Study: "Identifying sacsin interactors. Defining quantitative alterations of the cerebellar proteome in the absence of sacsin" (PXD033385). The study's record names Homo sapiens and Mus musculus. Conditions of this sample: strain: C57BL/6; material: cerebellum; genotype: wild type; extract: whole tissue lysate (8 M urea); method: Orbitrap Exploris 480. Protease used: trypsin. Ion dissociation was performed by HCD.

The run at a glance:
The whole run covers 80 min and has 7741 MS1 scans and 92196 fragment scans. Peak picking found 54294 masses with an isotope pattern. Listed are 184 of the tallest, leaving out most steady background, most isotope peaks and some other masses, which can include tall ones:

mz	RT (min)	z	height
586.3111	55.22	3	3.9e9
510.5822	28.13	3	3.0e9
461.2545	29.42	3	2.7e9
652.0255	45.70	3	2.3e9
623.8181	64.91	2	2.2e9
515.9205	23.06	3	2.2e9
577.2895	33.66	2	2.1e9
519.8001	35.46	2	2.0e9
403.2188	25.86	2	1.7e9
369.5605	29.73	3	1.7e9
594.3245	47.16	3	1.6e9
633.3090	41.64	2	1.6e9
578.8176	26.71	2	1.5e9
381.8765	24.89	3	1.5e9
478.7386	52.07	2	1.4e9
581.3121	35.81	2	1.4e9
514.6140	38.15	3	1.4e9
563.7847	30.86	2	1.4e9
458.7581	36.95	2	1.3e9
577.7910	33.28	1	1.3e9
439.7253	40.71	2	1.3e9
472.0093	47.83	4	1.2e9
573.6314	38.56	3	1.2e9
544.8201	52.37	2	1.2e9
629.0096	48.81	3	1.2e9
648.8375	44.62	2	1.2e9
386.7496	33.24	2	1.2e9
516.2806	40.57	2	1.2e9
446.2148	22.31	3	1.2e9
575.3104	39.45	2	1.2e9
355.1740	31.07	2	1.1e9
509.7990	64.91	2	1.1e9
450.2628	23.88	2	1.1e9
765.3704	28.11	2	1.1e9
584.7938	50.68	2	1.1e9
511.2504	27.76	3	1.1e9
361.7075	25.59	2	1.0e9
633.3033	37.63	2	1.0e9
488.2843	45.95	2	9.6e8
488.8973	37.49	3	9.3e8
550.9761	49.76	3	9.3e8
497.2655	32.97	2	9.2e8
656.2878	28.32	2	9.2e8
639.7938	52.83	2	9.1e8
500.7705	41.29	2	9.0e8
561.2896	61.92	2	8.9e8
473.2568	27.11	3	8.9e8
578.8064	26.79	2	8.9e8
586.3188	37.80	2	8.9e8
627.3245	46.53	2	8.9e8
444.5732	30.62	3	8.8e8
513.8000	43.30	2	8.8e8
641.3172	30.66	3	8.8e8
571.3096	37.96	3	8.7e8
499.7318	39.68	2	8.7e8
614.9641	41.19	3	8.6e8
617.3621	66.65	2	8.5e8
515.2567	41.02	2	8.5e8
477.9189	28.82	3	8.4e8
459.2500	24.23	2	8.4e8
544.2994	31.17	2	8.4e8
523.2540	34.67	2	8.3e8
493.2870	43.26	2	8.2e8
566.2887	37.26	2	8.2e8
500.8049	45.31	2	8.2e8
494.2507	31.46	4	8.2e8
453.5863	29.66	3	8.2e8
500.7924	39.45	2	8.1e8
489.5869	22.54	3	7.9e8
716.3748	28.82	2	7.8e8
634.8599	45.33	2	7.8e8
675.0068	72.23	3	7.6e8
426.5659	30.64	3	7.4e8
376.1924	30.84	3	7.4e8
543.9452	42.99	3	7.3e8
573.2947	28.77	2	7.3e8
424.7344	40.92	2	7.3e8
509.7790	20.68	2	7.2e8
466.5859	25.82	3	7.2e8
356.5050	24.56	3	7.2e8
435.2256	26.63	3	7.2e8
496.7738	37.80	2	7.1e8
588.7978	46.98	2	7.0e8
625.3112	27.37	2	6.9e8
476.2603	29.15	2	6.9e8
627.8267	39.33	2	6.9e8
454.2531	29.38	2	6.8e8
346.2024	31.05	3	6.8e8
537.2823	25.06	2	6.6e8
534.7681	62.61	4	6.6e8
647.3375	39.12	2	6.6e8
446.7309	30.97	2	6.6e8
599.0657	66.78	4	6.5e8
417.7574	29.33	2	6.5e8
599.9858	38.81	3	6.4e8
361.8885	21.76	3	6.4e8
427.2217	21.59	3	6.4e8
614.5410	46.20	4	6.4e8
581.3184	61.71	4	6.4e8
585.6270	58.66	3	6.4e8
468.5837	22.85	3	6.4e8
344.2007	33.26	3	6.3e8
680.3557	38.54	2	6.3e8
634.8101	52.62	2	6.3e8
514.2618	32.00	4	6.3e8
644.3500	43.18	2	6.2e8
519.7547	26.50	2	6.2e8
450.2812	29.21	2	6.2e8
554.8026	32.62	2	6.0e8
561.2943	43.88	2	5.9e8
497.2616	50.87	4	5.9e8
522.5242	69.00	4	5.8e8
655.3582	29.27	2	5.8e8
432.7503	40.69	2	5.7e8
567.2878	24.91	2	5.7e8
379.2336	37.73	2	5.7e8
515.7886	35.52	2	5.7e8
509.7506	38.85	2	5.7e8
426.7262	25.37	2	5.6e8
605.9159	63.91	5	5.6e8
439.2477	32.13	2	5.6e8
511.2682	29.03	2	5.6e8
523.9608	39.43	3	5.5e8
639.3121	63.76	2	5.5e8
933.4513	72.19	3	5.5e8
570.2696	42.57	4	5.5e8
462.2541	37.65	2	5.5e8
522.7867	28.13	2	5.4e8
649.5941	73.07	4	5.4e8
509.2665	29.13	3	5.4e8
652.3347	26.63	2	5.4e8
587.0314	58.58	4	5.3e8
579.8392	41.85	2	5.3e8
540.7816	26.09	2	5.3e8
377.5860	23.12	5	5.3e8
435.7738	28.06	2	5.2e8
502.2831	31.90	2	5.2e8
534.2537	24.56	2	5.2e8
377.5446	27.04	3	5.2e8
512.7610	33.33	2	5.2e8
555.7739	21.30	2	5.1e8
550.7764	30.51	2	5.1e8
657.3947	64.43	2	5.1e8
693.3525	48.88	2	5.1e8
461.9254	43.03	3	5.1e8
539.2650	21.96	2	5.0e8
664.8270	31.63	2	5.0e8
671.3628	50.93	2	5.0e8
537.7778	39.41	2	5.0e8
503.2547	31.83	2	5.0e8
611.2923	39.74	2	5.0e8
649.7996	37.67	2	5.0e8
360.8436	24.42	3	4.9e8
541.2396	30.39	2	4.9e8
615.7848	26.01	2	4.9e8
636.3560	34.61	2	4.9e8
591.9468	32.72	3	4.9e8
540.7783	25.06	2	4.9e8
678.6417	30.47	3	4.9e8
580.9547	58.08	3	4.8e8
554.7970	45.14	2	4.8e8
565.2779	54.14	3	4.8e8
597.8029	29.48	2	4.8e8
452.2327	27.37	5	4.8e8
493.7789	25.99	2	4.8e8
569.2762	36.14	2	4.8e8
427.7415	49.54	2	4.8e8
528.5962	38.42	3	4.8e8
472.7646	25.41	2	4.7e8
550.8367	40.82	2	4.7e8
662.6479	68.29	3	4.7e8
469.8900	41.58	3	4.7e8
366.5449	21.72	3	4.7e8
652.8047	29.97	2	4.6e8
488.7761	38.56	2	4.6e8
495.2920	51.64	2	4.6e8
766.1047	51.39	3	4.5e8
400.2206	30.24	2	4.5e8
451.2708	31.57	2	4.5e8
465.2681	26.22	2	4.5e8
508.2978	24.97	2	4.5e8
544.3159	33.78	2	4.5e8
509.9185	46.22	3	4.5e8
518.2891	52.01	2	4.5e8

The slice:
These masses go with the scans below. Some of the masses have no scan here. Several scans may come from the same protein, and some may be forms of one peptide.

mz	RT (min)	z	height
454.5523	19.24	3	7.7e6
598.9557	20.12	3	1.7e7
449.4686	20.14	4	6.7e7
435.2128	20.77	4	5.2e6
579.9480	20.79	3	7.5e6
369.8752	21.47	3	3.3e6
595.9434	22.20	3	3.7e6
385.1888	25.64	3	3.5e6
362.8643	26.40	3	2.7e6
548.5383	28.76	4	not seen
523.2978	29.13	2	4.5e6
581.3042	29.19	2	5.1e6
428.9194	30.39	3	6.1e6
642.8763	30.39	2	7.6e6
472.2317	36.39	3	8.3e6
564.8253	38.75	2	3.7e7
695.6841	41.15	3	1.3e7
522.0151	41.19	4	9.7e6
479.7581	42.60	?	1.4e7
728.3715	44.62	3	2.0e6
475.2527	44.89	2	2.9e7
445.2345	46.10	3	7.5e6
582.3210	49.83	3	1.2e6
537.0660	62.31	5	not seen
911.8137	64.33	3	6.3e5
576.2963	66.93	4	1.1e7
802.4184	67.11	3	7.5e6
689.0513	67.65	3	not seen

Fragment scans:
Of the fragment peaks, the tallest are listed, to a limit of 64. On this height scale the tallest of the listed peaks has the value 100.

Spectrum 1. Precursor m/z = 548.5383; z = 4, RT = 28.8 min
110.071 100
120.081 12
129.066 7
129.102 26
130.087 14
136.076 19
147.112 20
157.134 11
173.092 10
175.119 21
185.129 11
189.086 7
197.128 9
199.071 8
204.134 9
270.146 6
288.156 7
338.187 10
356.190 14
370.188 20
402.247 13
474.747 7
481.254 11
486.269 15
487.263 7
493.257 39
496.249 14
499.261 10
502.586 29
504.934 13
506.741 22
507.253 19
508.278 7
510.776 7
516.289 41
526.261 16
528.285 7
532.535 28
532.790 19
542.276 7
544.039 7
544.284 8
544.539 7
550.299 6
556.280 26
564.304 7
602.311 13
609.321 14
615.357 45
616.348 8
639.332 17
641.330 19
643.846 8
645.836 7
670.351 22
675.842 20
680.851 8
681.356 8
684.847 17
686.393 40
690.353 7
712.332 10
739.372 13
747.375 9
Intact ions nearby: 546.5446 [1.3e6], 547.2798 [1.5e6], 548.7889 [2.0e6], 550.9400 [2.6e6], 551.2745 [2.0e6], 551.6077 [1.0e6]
What each peak is:
H immonium: 110.07
y1: 175.12
b6++: 370.19
y4: 402.25
y5-NH3: 499.26
b13+++: 502.59
b8++: 506.74
y5: 516.29
b14+++: 526.26
precursor-H2O++++: 544.04
precursor-NH3++++: 544.28
precursor-NH3++++ isotope: 544.54
b9++: 556.28
b5: 602.31
y6: 615.36
b11++: 641.33
y13++: 670.35
b12-H2O++: 675.84
b12++: 684.85
y7: 686.39
b6: 739.37
Proposed peptide: RINM(ox)AHLC(cam)VIGSHAVNGVAR
ID confidence: confident
Other contenders: -

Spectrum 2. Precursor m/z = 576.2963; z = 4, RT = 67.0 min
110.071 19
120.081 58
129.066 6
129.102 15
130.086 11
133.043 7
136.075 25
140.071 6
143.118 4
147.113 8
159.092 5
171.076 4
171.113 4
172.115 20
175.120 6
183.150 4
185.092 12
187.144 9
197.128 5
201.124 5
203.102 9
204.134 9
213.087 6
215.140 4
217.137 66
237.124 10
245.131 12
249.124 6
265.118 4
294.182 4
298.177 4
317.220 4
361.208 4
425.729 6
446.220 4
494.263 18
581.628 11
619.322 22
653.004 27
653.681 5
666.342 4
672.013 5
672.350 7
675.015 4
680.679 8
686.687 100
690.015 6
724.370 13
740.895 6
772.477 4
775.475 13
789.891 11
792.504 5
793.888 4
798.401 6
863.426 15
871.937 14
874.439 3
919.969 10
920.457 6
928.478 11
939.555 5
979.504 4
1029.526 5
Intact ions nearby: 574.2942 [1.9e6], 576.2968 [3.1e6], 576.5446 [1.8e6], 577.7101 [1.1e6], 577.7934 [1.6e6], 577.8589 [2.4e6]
What each peak is:
F immonium: 120.08
Y immonium: 136.08
y1: 175.12
internal TT-H2O: 185.09
internal IT-CO: 187.14
internal IT-H2O: 197.13
internal TT: 203.10
internal IT: 215.14
a2: 217.14
b2: 245.13
y5++: 361.21
y6++: 425.73
y11+++: 494.26
y13+++: 581.63
y14+++: 619.32
y15+++: 653.00
y16+++: 686.69
y11++: 740.90
y12-NH3++: 789.89
y12++: 798.40
y13-NH3++: 863.43
y13++: 871.94
y14-NH3++: 919.97
y14++: 928.48
y7: 979.50
y16++: 1029.53
Proposed peptide: MITTLFDTMRIEELNRYR
ID confidence: confident
Other contenders: -

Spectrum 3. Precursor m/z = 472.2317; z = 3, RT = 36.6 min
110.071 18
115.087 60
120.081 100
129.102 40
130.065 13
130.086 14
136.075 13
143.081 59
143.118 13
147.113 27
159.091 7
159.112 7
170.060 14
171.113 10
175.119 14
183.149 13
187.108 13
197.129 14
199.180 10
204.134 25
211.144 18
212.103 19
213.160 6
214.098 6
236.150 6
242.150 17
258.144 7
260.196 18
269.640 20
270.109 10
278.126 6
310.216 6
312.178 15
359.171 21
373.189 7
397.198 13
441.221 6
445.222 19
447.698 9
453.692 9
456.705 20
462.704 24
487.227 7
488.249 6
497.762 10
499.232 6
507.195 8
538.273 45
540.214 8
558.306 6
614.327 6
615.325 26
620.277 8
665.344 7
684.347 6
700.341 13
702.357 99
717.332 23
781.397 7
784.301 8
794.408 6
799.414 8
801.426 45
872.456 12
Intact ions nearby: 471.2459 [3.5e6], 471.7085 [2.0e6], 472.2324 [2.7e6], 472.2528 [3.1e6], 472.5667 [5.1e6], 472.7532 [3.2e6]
What each peak is:
H immonium: 110.07
a2: 115.09
F immonium: 120.08
b2: 143.08
y1: 175.12
b3: 212.10
y4++: 269.64
y2: 312.18
y3: 441.22
b6: 487.23
y4: 538.27
y7: 781.40
Proposed peptide: AAS(-h2o)GFAFGSVPEHR
ID confidence: likely
Other contenders: AASGFAFGS(-h2o)VPEHR (unlikely)
Positional isomers that this scan does not fully resolve.

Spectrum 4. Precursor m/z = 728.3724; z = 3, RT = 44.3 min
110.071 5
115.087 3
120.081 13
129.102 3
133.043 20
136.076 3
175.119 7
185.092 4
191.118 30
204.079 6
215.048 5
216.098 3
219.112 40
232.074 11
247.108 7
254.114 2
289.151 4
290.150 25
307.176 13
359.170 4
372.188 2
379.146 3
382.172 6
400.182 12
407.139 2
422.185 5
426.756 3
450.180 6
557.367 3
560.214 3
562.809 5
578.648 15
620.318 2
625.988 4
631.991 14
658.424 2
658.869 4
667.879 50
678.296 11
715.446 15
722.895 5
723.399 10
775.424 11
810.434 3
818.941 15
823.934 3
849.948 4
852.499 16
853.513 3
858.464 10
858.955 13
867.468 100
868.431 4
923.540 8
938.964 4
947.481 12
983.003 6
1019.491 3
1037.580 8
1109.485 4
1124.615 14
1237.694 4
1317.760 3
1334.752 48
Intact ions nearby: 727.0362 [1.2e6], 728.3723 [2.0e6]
What each peak is:
H immonium: 110.07
F immonium: 120.08
C(cam) immonium: 133.04
y1: 175.12
internal PS: 185.09
a2: 191.12
internal AC(cam)-CO: 204.08
internal SQ: 216.10
b2: 219.11
internal AC(cam): 232.07
b3: 290.15
internal FAC(cam): 379.15
internal PSSQ: 400.18
a4: 422.19
y8++: 426.76
b4: 450.18
y11++: 562.81
internal PLSNAH: 620.32
y18+++: 631.99
y6: 658.42
y13-H2O++: 658.87
y13++: 667.88
y7: 715.45
y14-NH3++: 723.40
y15++: 775.42
y16-NH3++: 810.43
y16++: 818.94
y8: 852.50
y17-H2O++: 858.46
y17-NH3++: 858.96
y17++: 867.47
y9: 923.54
y18-NH3++: 938.96
y18++: 947.48
y19++: 983.00
y10: 1037.58
y11: 1124.62
y12: 1237.69
y13: 1334.75
Proposed peptide: AFAC(cam)PSSQPLSNAHGTGLVIR
ID confidence: confident
Other contenders: -

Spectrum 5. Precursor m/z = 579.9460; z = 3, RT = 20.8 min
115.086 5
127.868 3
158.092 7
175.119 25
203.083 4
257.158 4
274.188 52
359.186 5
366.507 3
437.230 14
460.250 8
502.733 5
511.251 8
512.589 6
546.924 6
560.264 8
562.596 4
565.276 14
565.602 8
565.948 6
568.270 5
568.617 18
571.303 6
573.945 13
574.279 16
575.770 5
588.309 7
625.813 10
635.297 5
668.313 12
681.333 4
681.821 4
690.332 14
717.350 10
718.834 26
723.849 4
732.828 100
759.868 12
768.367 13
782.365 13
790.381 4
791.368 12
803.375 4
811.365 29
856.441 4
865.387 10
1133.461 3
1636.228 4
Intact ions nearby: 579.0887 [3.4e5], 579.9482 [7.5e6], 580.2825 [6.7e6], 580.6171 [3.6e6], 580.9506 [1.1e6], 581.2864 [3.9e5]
What each peak is:
y1-NH3: 158.09
y1: 175.12
b2: 203.08
y2-NH3: 257.16
y2: 274.19
b3: 359.19
y7++: 437.23
y4: 460.25
b8-NH3++: 502.73
b8++: 511.25
y12+++: 512.59
y13+++: 546.92
precursor-H2O+++: 573.95
precursor-NH3+++: 574.28
b9++: 575.77
y5: 588.31
y10++: 625.81
b5: 635.30
b11++: 668.31
y11-H2O++: 681.33
y11-NH3++: 681.82
y11++: 690.33
y6: 717.35
b12++: 732.83
y12-NH3++: 759.87
b13++: 782.37
y13-NH3++: 811.37
b7: 865.39
Proposed peptide: VCREFTEREQGEVR
ID confidence: confident
Other contenders: -

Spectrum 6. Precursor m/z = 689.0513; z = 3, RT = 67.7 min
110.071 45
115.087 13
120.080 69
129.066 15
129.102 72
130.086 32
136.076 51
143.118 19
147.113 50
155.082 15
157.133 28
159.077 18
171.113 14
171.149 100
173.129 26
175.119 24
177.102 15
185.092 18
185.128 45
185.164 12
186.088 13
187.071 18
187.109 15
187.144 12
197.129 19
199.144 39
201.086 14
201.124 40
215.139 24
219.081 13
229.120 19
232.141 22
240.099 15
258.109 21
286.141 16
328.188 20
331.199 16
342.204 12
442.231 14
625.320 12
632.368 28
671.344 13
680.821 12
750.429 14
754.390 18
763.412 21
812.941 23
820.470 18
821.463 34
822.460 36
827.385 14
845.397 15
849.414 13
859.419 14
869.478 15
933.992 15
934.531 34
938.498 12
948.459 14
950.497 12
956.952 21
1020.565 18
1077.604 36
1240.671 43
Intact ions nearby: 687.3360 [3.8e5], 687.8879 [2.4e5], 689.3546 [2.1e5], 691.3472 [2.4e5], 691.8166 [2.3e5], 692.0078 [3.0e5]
What each peak is:
F immonium: 120.08
y1-H2O: 129.10
y1-NH3: 130.09
Y immonium: 136.08
y1: 147.11
a2: 171.15
b2: 199.14
internal VDA: 286.14
b3: 328.19
internal VEL: 342.20
y5: 632.37
y13-H2O++: 754.39
y13++: 763.41
y14++: 812.94
y15++: 869.48
y16++: 933.99
y9: 1077.60
y10: 1240.67
Proposed peptide: VVELVDAVYGPYKPFQLK
ID confidence: probable
Other contenders: -

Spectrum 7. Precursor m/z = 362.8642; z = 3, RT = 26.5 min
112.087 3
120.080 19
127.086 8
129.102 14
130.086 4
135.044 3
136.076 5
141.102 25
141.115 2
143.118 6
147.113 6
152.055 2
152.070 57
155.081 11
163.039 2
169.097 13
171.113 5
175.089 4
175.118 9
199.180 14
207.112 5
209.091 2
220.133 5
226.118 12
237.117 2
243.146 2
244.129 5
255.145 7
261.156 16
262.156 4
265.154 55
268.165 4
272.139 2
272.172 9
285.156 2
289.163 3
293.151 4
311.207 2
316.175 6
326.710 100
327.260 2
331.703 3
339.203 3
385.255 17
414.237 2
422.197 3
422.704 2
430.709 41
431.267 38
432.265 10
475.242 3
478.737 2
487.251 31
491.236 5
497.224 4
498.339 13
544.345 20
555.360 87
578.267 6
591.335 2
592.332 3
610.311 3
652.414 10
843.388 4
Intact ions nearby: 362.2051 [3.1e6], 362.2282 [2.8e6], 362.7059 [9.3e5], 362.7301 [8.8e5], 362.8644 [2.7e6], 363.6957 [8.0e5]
What each peak is:
R-NH3 immonium: 112.09
y1: 175.12
a2: 199.18
y2-NH3: 272.14
y2: 289.16
y4++: 316.18
y7-NH3++: 422.20
y7++: 430.71
y3: 475.24
y8-NH3++: 478.74
y8++: 487.25
y7-NH3: 843.39
Proposed peptide: LLGGDRWNR
ID confidence: probable
Other contenders: -

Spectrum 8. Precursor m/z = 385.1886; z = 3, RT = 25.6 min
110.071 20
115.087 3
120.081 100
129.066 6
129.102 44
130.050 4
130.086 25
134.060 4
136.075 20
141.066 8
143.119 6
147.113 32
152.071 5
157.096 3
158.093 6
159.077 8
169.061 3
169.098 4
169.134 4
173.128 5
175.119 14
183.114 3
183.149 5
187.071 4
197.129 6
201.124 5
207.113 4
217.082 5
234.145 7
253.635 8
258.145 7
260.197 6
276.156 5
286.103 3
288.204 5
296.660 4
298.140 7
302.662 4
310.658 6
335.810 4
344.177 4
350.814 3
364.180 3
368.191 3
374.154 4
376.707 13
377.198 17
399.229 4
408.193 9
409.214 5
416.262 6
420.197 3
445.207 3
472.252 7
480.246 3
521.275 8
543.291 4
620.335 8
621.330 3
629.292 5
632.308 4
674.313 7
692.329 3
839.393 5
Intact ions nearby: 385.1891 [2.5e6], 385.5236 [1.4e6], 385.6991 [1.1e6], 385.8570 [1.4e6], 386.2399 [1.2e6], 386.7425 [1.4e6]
What each peak is:
F immonium: 120.08
y1-H2O: 129.10
y1-NH3: 130.09
y1: 147.11
b2-NH3: 169.10
y2-H2O: 258.15
y2: 276.16
b3-NH3: 298.14
y7++: 420.20
b4-NH3: 445.21
y4: 480.25
b6: 674.31
y6: 692.33
y7: 839.39
Proposed peptide: KGEFET(-h2o)GFEK
ID confidence: likely
Other contenders: KGEFE(-h2o)TGFEK (unlikely)
Positional isomers that this scan does not fully resolve.

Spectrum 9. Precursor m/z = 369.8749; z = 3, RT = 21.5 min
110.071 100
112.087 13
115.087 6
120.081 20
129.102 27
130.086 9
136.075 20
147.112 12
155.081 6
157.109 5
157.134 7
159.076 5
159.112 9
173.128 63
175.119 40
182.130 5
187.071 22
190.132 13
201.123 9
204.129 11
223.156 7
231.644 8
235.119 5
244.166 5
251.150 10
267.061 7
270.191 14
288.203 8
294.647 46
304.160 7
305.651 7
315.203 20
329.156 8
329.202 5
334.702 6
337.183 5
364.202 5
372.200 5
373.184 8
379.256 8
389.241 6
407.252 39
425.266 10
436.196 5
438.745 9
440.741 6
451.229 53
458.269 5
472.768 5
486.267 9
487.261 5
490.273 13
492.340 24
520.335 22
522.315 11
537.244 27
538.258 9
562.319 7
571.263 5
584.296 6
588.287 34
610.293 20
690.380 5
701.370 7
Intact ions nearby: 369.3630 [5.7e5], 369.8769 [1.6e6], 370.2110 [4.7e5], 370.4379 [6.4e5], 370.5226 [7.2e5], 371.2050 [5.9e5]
What each peak is:
H immonium: 110.07
R-NH3 immonium: 112.09
F immonium: 120.08
y1-H2O: 157.11
y1: 175.12
b3++: 204.13
internal LH-CO: 223.16
internal LH: 251.15
b2: 270.19
y4++: 294.65
y2: 304.16
b5++: 329.20
precursor-NH3+++: 364.20
a3: 379.26
b3-H2O: 389.24
b3: 407.25
y3: 451.23
a4: 492.34
b4: 520.34
y4-NH3: 571.26
y4: 588.29
y5: 701.37
Proposed peptide: RLHLHFER
ID confidence: probable
Other contenders: -

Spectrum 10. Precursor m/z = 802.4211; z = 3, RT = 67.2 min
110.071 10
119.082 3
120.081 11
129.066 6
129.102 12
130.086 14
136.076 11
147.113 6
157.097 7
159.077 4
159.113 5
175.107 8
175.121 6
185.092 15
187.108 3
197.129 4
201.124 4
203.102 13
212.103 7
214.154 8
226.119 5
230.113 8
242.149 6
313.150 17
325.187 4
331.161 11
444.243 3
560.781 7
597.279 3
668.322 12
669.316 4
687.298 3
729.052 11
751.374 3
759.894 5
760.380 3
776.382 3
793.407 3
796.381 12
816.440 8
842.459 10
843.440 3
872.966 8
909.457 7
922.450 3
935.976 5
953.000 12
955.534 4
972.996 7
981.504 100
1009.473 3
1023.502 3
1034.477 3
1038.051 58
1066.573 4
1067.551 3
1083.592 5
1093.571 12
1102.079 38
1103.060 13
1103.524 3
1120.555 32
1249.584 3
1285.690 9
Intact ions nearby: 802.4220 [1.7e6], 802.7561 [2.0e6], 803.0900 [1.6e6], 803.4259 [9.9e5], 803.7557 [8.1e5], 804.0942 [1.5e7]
What each peak is:
Y immonium: 136.08
a2: 175.11
y1: 175.12
b2-H2O: 185.09
b2: 203.10
internal PN: 212.10
internal QI-CO: 214.15
internal TQ: 230.11
internal QI: 242.15
b3-H2O: 313.15
internal PNL: 325.19
b3: 331.16
b4: 444.24
y9++: 560.78
y4: 597.28
y5: 668.32
y12-NH3++: 751.37
y12++: 759.89
y6: 796.38
y13++: 816.44
y14++: 872.97
y7: 909.46
y15++: 953.00
y16-NH3++: 973.00
y16++: 981.50
y8: 1023.50
y17++: 1038.05
y18-NH3++: 1093.57
y18++: 1102.08
y9-NH3: 1103.52
y9: 1120.56
y10: 1249.58
b11: 1285.69
Proposed peptide: TTQIGC(cam)LLRLEPNLQAQMYR
ID confidence: confident
Other contenders: -

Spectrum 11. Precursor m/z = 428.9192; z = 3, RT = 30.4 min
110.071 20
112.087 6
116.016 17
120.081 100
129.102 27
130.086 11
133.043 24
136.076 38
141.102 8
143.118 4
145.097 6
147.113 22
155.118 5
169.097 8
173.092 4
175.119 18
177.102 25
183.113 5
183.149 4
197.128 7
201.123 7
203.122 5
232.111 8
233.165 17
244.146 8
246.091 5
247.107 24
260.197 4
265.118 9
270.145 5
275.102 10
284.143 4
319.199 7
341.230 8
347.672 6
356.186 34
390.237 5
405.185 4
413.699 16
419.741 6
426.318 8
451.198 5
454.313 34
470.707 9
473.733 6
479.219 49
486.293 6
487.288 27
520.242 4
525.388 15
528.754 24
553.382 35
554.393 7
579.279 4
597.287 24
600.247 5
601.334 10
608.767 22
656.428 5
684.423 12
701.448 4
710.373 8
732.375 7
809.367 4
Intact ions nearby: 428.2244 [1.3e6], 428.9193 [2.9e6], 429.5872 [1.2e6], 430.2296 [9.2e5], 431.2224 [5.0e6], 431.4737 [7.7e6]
What each peak is:
R-NH3 immonium: 112.09
y1-H2O: 129.10
y1-NH3: 130.09
y1: 147.11
y2-NH3: 201.12
y5++: 244.15
internal PAT: 270.15
y3: 319.20
b3: 341.23
y4: 390.24
a4: 426.32
b4: 454.31
y5: 487.29
a5: 525.39
b5: 553.38
y6: 601.33
a6: 656.43
b6: 684.42
y7: 732.38
Proposed peptide: RAILVMNPATAK
ID confidence: confident
Other contenders: -

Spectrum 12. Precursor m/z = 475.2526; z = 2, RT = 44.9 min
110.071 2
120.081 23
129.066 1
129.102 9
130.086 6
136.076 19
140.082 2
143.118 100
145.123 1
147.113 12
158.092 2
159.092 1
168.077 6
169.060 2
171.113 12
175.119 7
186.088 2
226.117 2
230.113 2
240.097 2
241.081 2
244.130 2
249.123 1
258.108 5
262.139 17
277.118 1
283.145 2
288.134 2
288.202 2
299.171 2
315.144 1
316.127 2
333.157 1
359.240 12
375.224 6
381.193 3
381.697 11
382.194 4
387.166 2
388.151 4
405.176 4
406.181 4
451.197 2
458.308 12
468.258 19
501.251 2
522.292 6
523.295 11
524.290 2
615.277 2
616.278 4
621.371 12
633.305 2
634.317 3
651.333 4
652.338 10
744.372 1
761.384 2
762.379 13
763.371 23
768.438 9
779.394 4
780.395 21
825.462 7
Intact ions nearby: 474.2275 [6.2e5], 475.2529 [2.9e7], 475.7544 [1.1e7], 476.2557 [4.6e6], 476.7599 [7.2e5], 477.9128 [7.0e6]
What each peak is:
F immonium: 120.08
y1-H2O: 129.10
y1-NH3: 130.09
a2: 143.12
y1: 147.11
b2: 171.11
internal QE-CO: 230.11
internal QE-H2O: 240.10
y2-H2O: 244.13
internal EF-CO: 249.12
internal QE: 258.11
y2: 262.14
internal EF: 277.12
b3: 299.17
y3: 375.22
y6-H2O++: 381.19
internal QEF-H2O: 387.17
internal QEF: 405.18
y4: 522.29
y5: 651.33
y6-H2O: 761.38
y6: 779.39
Proposed peptide: GIQEFLDK
ID confidence: confident
Other contenders: -

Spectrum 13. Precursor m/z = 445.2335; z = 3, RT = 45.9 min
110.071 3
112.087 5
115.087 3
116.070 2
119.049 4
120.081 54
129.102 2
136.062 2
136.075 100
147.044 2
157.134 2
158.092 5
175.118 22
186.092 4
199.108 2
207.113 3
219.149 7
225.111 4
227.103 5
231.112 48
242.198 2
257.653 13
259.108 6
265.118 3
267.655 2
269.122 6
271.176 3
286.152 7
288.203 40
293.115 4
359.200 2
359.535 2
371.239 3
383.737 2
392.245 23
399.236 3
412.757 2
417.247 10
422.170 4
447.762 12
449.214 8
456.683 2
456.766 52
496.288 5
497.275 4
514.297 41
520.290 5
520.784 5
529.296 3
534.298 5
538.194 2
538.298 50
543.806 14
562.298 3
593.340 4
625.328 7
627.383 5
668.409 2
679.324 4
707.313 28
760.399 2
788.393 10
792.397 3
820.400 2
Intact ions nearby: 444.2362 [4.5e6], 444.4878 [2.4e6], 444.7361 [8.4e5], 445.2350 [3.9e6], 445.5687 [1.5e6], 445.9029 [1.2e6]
What each peak is:
R-NH3 immonium: 112.09
F immonium: 120.08
Y immonium: 136.08
y1-NH3: 158.09
y1: 175.12
internal PE-CO: 199.11
internal PE: 227.10
a2: 231.11
y4++: 257.65
b2: 259.11
internal YE-CO: 265.12
y2-NH3: 271.18
internal ER: 286.15
y2: 288.20
internal YE: 293.12
y8+++: 359.20
y8+++ isotope: 359.54
y6++: 392.25
y3-H2O: 399.24
y3: 417.25
b3: 422.17
y7-H2O++: 447.76
internal YER: 449.21
y7++: 456.77
y4-H2O: 496.29
y4-NH3: 497.28
y4: 514.30
y8-H2O++: 529.30
y8++: 538.30
internal YERL: 562.30
y5: 627.38
a5: 679.32
b5: 707.31
b6: 820.40
Proposed peptide: (pyro)-EFYERLPELR
ID confidence: likely
Other contenders: -

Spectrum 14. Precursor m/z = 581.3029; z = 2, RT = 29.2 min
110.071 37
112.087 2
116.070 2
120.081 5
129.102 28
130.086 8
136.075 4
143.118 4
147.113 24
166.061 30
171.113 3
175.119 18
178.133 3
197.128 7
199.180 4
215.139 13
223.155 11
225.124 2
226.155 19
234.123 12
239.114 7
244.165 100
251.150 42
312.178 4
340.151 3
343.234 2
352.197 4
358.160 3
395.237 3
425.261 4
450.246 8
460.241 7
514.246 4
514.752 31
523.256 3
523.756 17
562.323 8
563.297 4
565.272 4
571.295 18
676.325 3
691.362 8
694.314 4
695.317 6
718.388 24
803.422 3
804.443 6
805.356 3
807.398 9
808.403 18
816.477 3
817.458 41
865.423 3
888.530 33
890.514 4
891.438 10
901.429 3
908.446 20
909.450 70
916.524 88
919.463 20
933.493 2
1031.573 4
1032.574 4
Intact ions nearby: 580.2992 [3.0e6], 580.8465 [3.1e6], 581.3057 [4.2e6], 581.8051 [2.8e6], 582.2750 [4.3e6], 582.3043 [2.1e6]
What each peak is:
H immonium: 110.07
R-NH3 immonium: 112.09
y1: 175.12
a2: 215.14
b2-H2O: 225.12
y2: 312.18
b3-H2O: 340.15
b3: 358.16
y3: 425.26
y7++: 460.24
y4: 562.32
y5: 691.36
y6: 804.44
y7: 919.46
Proposed peptide: EIDLEHLHR
ID confidence: confident
Other contenders: -
Probable second peptide in the scan: IHTLEDFQR (2+, m/z 579.80): b2 251.15, b3 352.20, y3 450.25, y4 565.27, y5 694.31, y6 807.40, y7 908.45

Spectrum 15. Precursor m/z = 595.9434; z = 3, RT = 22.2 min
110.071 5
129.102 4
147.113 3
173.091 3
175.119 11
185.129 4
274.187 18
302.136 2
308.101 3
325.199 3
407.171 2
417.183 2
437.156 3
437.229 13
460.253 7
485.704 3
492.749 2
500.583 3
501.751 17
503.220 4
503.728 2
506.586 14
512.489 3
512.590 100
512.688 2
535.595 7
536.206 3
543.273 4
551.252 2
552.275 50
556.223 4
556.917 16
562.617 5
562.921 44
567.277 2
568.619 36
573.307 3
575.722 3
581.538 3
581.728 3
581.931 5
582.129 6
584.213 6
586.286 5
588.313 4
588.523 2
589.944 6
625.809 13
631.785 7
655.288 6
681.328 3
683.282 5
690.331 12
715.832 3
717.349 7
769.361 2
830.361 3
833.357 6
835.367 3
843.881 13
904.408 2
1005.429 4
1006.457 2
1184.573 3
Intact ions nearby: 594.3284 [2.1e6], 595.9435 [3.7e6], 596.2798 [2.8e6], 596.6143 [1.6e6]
Relative to scan 5, this peptide measures about 47.99 Da heavier. Recurring here: scan 5's y2, y4, y5, y6, y7++, y10++, y11++ and y12+++. Shifted by that mass, divided by the ion's charge: scan 5's b3 to 407.17, b5 to 683.28, y13+++ to 562.92.
What each peak is:
y1: 175.12
y2: 274.19
b3: 407.17
y7++: 437.23
y4: 460.25
y8-H2O++: 492.75
y8++: 501.75
y12+++: 512.59
b4: 536.21
y9-H2O++: 543.27
y9++: 552.28
y13+++: 562.92
internal C(triox)REF: 584.21
y5: 588.31
precursor-H2O+++: 589.94
y10++: 625.81
a5: 655.29
y11-H2O++: 681.33
b5: 683.28
y11++: 690.33
y6: 717.35
y13-NH3++: 835.37
y13++: 843.88
Proposed peptide: VC(triox)REFTEREQGEVR
ID confidence: probable
Other contenders: -

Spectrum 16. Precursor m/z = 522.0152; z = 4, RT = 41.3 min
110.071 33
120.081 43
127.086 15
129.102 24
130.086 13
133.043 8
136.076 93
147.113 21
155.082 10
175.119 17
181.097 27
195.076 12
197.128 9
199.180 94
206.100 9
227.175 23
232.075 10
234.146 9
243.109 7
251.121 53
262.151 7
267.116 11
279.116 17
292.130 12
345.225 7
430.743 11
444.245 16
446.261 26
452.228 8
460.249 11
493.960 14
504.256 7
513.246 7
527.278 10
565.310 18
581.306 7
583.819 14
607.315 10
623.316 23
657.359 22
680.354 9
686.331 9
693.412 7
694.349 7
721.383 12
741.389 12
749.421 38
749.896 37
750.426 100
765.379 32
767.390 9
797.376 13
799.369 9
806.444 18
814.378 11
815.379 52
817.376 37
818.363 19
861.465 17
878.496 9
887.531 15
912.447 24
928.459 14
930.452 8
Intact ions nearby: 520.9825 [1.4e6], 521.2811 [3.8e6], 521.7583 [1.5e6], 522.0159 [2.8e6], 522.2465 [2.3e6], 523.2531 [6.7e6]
What each peak is:
H immonium: 110.07
F immonium: 120.08
C(cam) immonium: 133.04
y1: 175.12
b2: 232.08
y16++++: 504.26
y8++: 527.28
y9++: 583.82
y10++: 657.36
y11++: 721.38
y12-NH3++: 741.39
y12++: 749.90
y13++: 806.44
y14-H2O++: 861.47
Proposed peptide: AC(cam)NQLGQFLQHRETNLR
ID confidence: confident
Other contenders: -

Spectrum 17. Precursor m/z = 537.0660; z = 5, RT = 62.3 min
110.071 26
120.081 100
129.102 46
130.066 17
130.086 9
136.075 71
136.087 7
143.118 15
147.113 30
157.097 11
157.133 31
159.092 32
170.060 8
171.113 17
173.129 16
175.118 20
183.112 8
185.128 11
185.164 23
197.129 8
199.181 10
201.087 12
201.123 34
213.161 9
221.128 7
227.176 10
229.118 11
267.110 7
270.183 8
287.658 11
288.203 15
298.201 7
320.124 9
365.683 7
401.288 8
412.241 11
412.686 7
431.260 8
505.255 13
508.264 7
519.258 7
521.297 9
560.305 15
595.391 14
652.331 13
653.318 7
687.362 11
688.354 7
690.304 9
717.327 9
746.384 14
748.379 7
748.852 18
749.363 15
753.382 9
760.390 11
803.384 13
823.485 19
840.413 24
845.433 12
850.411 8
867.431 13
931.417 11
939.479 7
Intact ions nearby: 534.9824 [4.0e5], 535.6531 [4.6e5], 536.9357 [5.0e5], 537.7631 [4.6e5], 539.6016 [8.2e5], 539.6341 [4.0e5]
What each peak is:
H immonium: 110.07
F immonium: 120.08
y1: 175.12
a2: 221.13
y2: 288.20
y3: 401.29
y7++: 412.24
y13-H2O++: 746.38
y7: 823.49
y16-NH3++: 867.43
b8: 931.42
Proposed peptide: TFEHVTSEIGAEEAEEVGVEHLLR
ID confidence: possible
Other contenders: -
Probable second peptide in the scan: AISSYFVSTMSSSIK (3+, m/z 536.60): y1 147.11, b2 185.13, y5 521.30, y6 652.33, y7 753.38, y8 840.41, y9 939.48

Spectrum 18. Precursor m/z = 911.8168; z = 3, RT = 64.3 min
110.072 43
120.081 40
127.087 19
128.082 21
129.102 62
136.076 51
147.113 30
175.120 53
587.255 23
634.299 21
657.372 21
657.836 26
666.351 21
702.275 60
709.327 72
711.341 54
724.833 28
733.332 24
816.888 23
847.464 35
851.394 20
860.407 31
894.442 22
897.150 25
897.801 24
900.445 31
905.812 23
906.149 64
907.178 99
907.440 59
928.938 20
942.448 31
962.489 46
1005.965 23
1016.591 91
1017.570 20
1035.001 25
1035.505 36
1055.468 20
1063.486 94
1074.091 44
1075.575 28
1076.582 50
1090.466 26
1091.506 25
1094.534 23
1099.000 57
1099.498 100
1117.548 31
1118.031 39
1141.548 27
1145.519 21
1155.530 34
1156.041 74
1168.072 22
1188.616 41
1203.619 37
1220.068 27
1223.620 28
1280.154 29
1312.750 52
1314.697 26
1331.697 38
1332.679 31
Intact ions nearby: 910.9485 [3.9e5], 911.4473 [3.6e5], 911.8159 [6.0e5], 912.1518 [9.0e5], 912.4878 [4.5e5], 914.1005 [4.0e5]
What each peak is:
Y immonium: 136.08
y1: 175.12
b5: 587.26
b6: 702.28
b12++: 711.34
precursor-H2O+++: 905.81
precursor-NH3+++: 906.15
y17++: 1016.59
y18++: 1074.09
b19++: 1117.55
y20++: 1188.62
b21++: 1223.62
b22++: 1280.15
y11: 1312.75
y22-H2O++: 1314.70
Proposed peptide: SNRNDDYTLSVRPPVYLNEVILR
ID confidence: probable
Other contenders: -

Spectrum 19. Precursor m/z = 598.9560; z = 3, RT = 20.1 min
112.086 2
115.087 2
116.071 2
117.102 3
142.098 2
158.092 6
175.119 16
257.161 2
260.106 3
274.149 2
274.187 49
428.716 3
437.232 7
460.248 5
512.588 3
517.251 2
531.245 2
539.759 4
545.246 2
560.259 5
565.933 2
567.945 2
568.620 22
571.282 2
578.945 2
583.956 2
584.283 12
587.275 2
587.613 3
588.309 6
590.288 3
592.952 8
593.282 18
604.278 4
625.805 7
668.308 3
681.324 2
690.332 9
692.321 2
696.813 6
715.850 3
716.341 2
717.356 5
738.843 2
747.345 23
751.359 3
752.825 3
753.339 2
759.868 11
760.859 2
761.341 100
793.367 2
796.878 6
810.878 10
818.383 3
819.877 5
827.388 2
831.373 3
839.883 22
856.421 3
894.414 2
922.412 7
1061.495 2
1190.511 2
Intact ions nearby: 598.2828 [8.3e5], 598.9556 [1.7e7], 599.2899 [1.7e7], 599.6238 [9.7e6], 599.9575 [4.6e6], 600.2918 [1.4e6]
Against scan 5, this peptide measures about 57.03 Da heavier. Recurring here: that scan's y2, y4, y5, y6, y7++, y10++, y11++ and y12+++. Moved by the same mass, divided by the ion's charge: that scan's b2 to 260.11, b5 to 692.32, b7 to 922.41, b8++ to 539.76, b9++ to 604.28.
What each peak is:
R-NH3 immonium: 112.09
y1-NH3: 158.09
y1: 175.12
y2-NH3: 257.16
b2: 260.11
y2: 274.19
y7-NH3++: 428.72
y7++: 437.23
y4: 460.25
y12+++: 512.59
a4: 517.25
b8-NH3++: 531.25
b8++: 539.76
b4: 545.25
y13+++: 565.93
y5-NH3: 571.28
y5: 588.31
precursor-H2O+++: 592.95
precursor-NH3+++: 593.28
b9++: 604.28
y10++: 625.81
b10++: 668.31
y11-H2O++: 681.32
y11++: 690.33
b5: 692.32
b11++: 696.81
y6: 717.36
b12-NH3++: 752.83
y12-NH3++: 759.87
b12++: 761.34
b6: 793.37
b13++: 810.88
y13-NH3++: 839.88
y7-NH3: 856.42
a7: 894.41
b7: 922.41
b8-NH3: 1061.50
b9-NH3: 1190.51
Proposed peptide: VC(cam)REFTEREQGEVR
ID confidence: confident
Other contenders: -

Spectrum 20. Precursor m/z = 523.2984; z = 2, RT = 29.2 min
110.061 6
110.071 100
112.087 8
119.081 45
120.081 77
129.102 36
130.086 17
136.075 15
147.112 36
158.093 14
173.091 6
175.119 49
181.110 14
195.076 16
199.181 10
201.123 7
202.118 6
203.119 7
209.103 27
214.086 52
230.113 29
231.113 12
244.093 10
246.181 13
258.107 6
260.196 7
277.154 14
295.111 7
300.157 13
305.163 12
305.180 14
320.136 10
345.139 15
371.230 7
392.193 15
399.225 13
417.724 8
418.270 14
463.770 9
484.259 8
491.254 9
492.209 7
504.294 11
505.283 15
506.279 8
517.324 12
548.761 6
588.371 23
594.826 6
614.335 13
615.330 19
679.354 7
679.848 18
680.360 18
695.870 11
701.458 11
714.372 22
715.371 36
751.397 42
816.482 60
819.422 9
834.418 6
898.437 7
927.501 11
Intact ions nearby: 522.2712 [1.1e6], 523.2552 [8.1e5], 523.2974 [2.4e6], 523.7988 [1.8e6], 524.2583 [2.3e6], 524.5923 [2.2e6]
What each peak is:
y1-H2O: 129.10
y1-NH3: 130.09
y1: 147.11
y2-NH3: 201.12
a2: 202.12
b2: 230.11
internal DIA: 300.16
y3: 305.18
b3: 345.14
internal AVIS: 371.23
internal DIAV: 399.23
y4: 418.27
y9-H2O++: 463.77
y6: 588.37
y7: 701.46
y8: 816.48
Proposed peptide: TQDIAVISAK
ID confidence: confident
Other contenders: -

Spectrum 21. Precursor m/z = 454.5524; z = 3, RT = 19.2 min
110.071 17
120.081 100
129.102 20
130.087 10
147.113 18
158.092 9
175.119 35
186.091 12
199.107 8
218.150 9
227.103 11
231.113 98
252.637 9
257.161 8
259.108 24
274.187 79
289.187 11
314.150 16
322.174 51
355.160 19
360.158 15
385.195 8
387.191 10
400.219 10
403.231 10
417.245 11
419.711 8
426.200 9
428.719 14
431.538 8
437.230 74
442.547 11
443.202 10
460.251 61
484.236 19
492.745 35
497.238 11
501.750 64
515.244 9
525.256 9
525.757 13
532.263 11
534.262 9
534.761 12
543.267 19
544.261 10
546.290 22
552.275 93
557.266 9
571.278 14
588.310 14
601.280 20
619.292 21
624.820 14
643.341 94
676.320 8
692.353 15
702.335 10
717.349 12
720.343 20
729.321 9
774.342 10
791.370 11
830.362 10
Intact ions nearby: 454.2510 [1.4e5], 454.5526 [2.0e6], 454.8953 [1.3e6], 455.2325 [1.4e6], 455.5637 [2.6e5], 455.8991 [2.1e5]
Against scan 5, this peptide measures about 376.18 Da lighter. The peaks in common include that scan's y1, y2, y4, y5, y6 and y7++.
What each peak is:
F immonium: 120.08
y1-NH3: 158.09
y1: 175.12
a2: 231.11
y2-NH3: 257.16
b2: 259.11
y2: 274.19
b5-H2O++: 314.15
b3: 360.16
y3: 403.23
y7-NH3++: 428.72
y7++: 437.23
y4: 460.25
y8-H2O++: 492.75
y8++: 501.75
y9-H2O++: 543.27
y9++: 552.28
y5-NH3: 571.28
y5: 588.31
y6: 717.35
b6: 774.34
Proposed peptide: (pyro)-EFTEREQGEVR
ID confidence: likely
Other contenders: -

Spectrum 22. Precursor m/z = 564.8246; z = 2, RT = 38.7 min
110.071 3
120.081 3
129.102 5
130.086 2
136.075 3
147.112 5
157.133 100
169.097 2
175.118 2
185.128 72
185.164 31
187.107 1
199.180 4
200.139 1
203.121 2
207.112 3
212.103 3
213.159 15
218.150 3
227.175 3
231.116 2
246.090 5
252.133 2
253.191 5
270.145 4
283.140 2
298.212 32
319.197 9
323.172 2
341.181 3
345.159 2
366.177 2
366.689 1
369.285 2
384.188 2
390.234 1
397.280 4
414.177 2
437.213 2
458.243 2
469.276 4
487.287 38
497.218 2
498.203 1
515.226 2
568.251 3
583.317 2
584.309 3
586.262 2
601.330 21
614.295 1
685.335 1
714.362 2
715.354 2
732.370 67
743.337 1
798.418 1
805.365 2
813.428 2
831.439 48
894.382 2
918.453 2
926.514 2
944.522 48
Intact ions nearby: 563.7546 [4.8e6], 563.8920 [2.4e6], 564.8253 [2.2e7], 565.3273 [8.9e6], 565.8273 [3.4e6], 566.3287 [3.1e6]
Relative to scan 11, the neutral mass is about 156.10 Da lighter. Shared peaks include that scan's y1, y3, y4, y5, y6 and y7. Moved by the same mass: that scan's b3 to 185.13 (b2 here), b4 to 298.21 (b3 here), b5 to 397.28 (b4 here).
What each peak is:
y1-H2O: 129.10
y1-NH3: 130.09
y1: 147.11
a2: 157.13
internal PA: 169.10
b2: 185.13
internal LV-CO: 185.16
internal IL-CO: 199.18
y2-H2O: 200.14
internal VM-CO: 203.12
internal NP: 212.10
internal LV: 213.16
y2: 218.15
internal IL: 227.18
internal VM: 231.12
internal MN: 246.09
internal PAT-H2O: 252.13
internal PAT: 270.15
internal NPA: 283.14
b3: 298.21
y3: 319.20
internal PATA: 341.18
internal VMN: 345.16
y7++: 366.69
a4: 369.29
internal NPAT: 384.19
y4: 390.23
b4: 397.28
internal MNPA: 414.18
internal LVMN: 458.24
y5-H2O: 469.28
y5: 487.29
y6-H2O: 583.32
y6-NH3: 584.31
y6: 601.33
y7-H2O: 714.36
y7: 732.37
y8-H2O: 813.43
y8: 831.44
y9-H2O: 926.51
y9: 944.52
Proposed peptide: AILVMNPATAK
ID confidence: confident
Other contenders: -

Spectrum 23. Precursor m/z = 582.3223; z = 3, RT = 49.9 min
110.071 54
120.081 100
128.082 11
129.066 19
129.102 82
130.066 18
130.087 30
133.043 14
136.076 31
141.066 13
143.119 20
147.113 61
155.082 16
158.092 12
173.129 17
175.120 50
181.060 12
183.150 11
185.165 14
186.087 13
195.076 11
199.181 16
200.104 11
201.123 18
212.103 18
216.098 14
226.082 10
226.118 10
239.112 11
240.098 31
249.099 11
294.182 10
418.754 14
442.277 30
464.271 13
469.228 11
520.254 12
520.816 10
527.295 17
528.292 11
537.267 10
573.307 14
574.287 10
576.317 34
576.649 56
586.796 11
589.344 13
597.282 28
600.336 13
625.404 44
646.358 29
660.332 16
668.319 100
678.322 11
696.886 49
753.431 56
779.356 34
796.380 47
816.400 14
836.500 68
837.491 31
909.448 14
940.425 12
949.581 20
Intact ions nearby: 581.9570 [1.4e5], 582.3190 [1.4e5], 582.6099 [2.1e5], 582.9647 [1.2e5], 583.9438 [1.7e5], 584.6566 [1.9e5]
Compared with scan 10, this peptide measures about 660.30 Da lighter. Recurring here: that scan's y1, y4, y5 and y6. Shifted by that mass: scan 10's b11 to 625.40 (b5 here).
What each peak is:
Y immonium: 136.08
y1-NH3: 158.09
y1: 175.12
a2: 199.18
b7++: 418.75
y3: 469.23
precursor-H2O+++: 576.32
precursor-NH3+++: 576.65
y4: 597.28
b5: 625.40
y5: 668.32
y6-NH3: 779.36
y6: 796.38
b7: 836.50
b8: 949.58
Proposed peptide: LLRLEPNLQAQMYR
ID confidence: confident
Other contenders: -

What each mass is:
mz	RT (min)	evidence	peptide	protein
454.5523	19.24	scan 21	(pyro)-EFTEREQGEVR (uncertain)	Uchl1, if the peptide is right
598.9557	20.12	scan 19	VC(cam)REFTEREQGEVR	Uchl1
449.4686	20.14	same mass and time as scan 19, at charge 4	VC(cam)REFTEREQGEVR	Uchl1
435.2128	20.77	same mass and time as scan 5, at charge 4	VCREFTEREQGEVR	Uchl1
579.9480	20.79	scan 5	VCREFTEREQGEVR	Uchl1
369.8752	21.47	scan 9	RLHLHFER	Sez6l2
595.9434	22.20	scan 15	VC(triox)REFTEREQGEVR	Uchl1
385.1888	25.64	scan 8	KGEFET(-h2o)GFEK (site uncertain)	Gspt1 (or a close relative)
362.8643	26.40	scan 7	LLGGDRWNR	Sphkap
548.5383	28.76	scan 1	RINM(ox)AHLC(cam)VIGSHAVNGVAR	Pygb
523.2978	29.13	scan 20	TQDIAVISAK	Cog7
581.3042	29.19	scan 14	EIDLEHLHR	Grid2
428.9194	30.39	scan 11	RAILVMNPATAK	Grid2
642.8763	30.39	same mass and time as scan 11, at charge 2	RAILVMNPATAK	Grid2
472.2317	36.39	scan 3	AAS(-h2o)GFAFGSVPEHR (uncertain)	Grid2, if the peptide is right
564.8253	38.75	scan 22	AILVMNPATAK	Grid2
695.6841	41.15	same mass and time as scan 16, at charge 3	AC(cam)NQLGQFLQHRETNLR	Ap2a2 (or a close relative)
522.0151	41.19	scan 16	AC(cam)NQLGQFLQHRETNLR	Ap2a2 (or a close relative)
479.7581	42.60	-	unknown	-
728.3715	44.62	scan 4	AFAC(cam)PSSQPLSNAHGTGLVIR	Sphkap
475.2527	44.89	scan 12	GIQEFLDK	Grid2
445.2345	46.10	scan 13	(pyro)-EFYERLPELR (uncertain)	Pygb, if the peptide is right
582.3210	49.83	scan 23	LLRLEPNLQAQMYR	Ap2a2
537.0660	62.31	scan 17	TFEHVTSEIGAEEAEEVGVEHLLR (uncertain)	Psmd7, if the peptide is right
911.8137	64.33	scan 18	SNRNDDYTLSVRPPVYLNEVILR	Grid2
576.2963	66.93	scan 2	MITTLFDTMRIEELNRYR	Grid2
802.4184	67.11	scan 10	TTQIGC(cam)LLRLEPNLQAQMYR	Ap2a2
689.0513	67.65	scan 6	VVELVDAVYGPYKPFQLK	Cog7

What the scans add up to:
- Scans 2, 11, 12, 14, 18 and 22: 6 peptides of Glutamate receptor ionotropic, delta-2 (Grid2, Q61625). These scans cover residues 136-158, 180-187, 207-224, 229-240 and 871-879 of its 1007 residues. Scan 3 may belong here too.
- Scans 4 and 7: 2 peptides of A-kinase anchor protein SPHKAP (Sphkap, Q6NSW3). These scans cover residues 747-767 and 1054-1062 of its 1687 residues.
- Scans 6 and 20: 2 peptides of Conserved oligomeric Golgi complex subunit 7 (Cog7, Q3UM29). These scans cover residues 144-153 and 344-361 of its 770 residues.
- Scans 10, 16 and 23: 3 peptides of AP-2 complex subunit alpha-2 (Ap2a2, P17427). These scans cover residues 329-345 and 897-916 of its 938 residues. 1 of the peptides could also come from a close relative.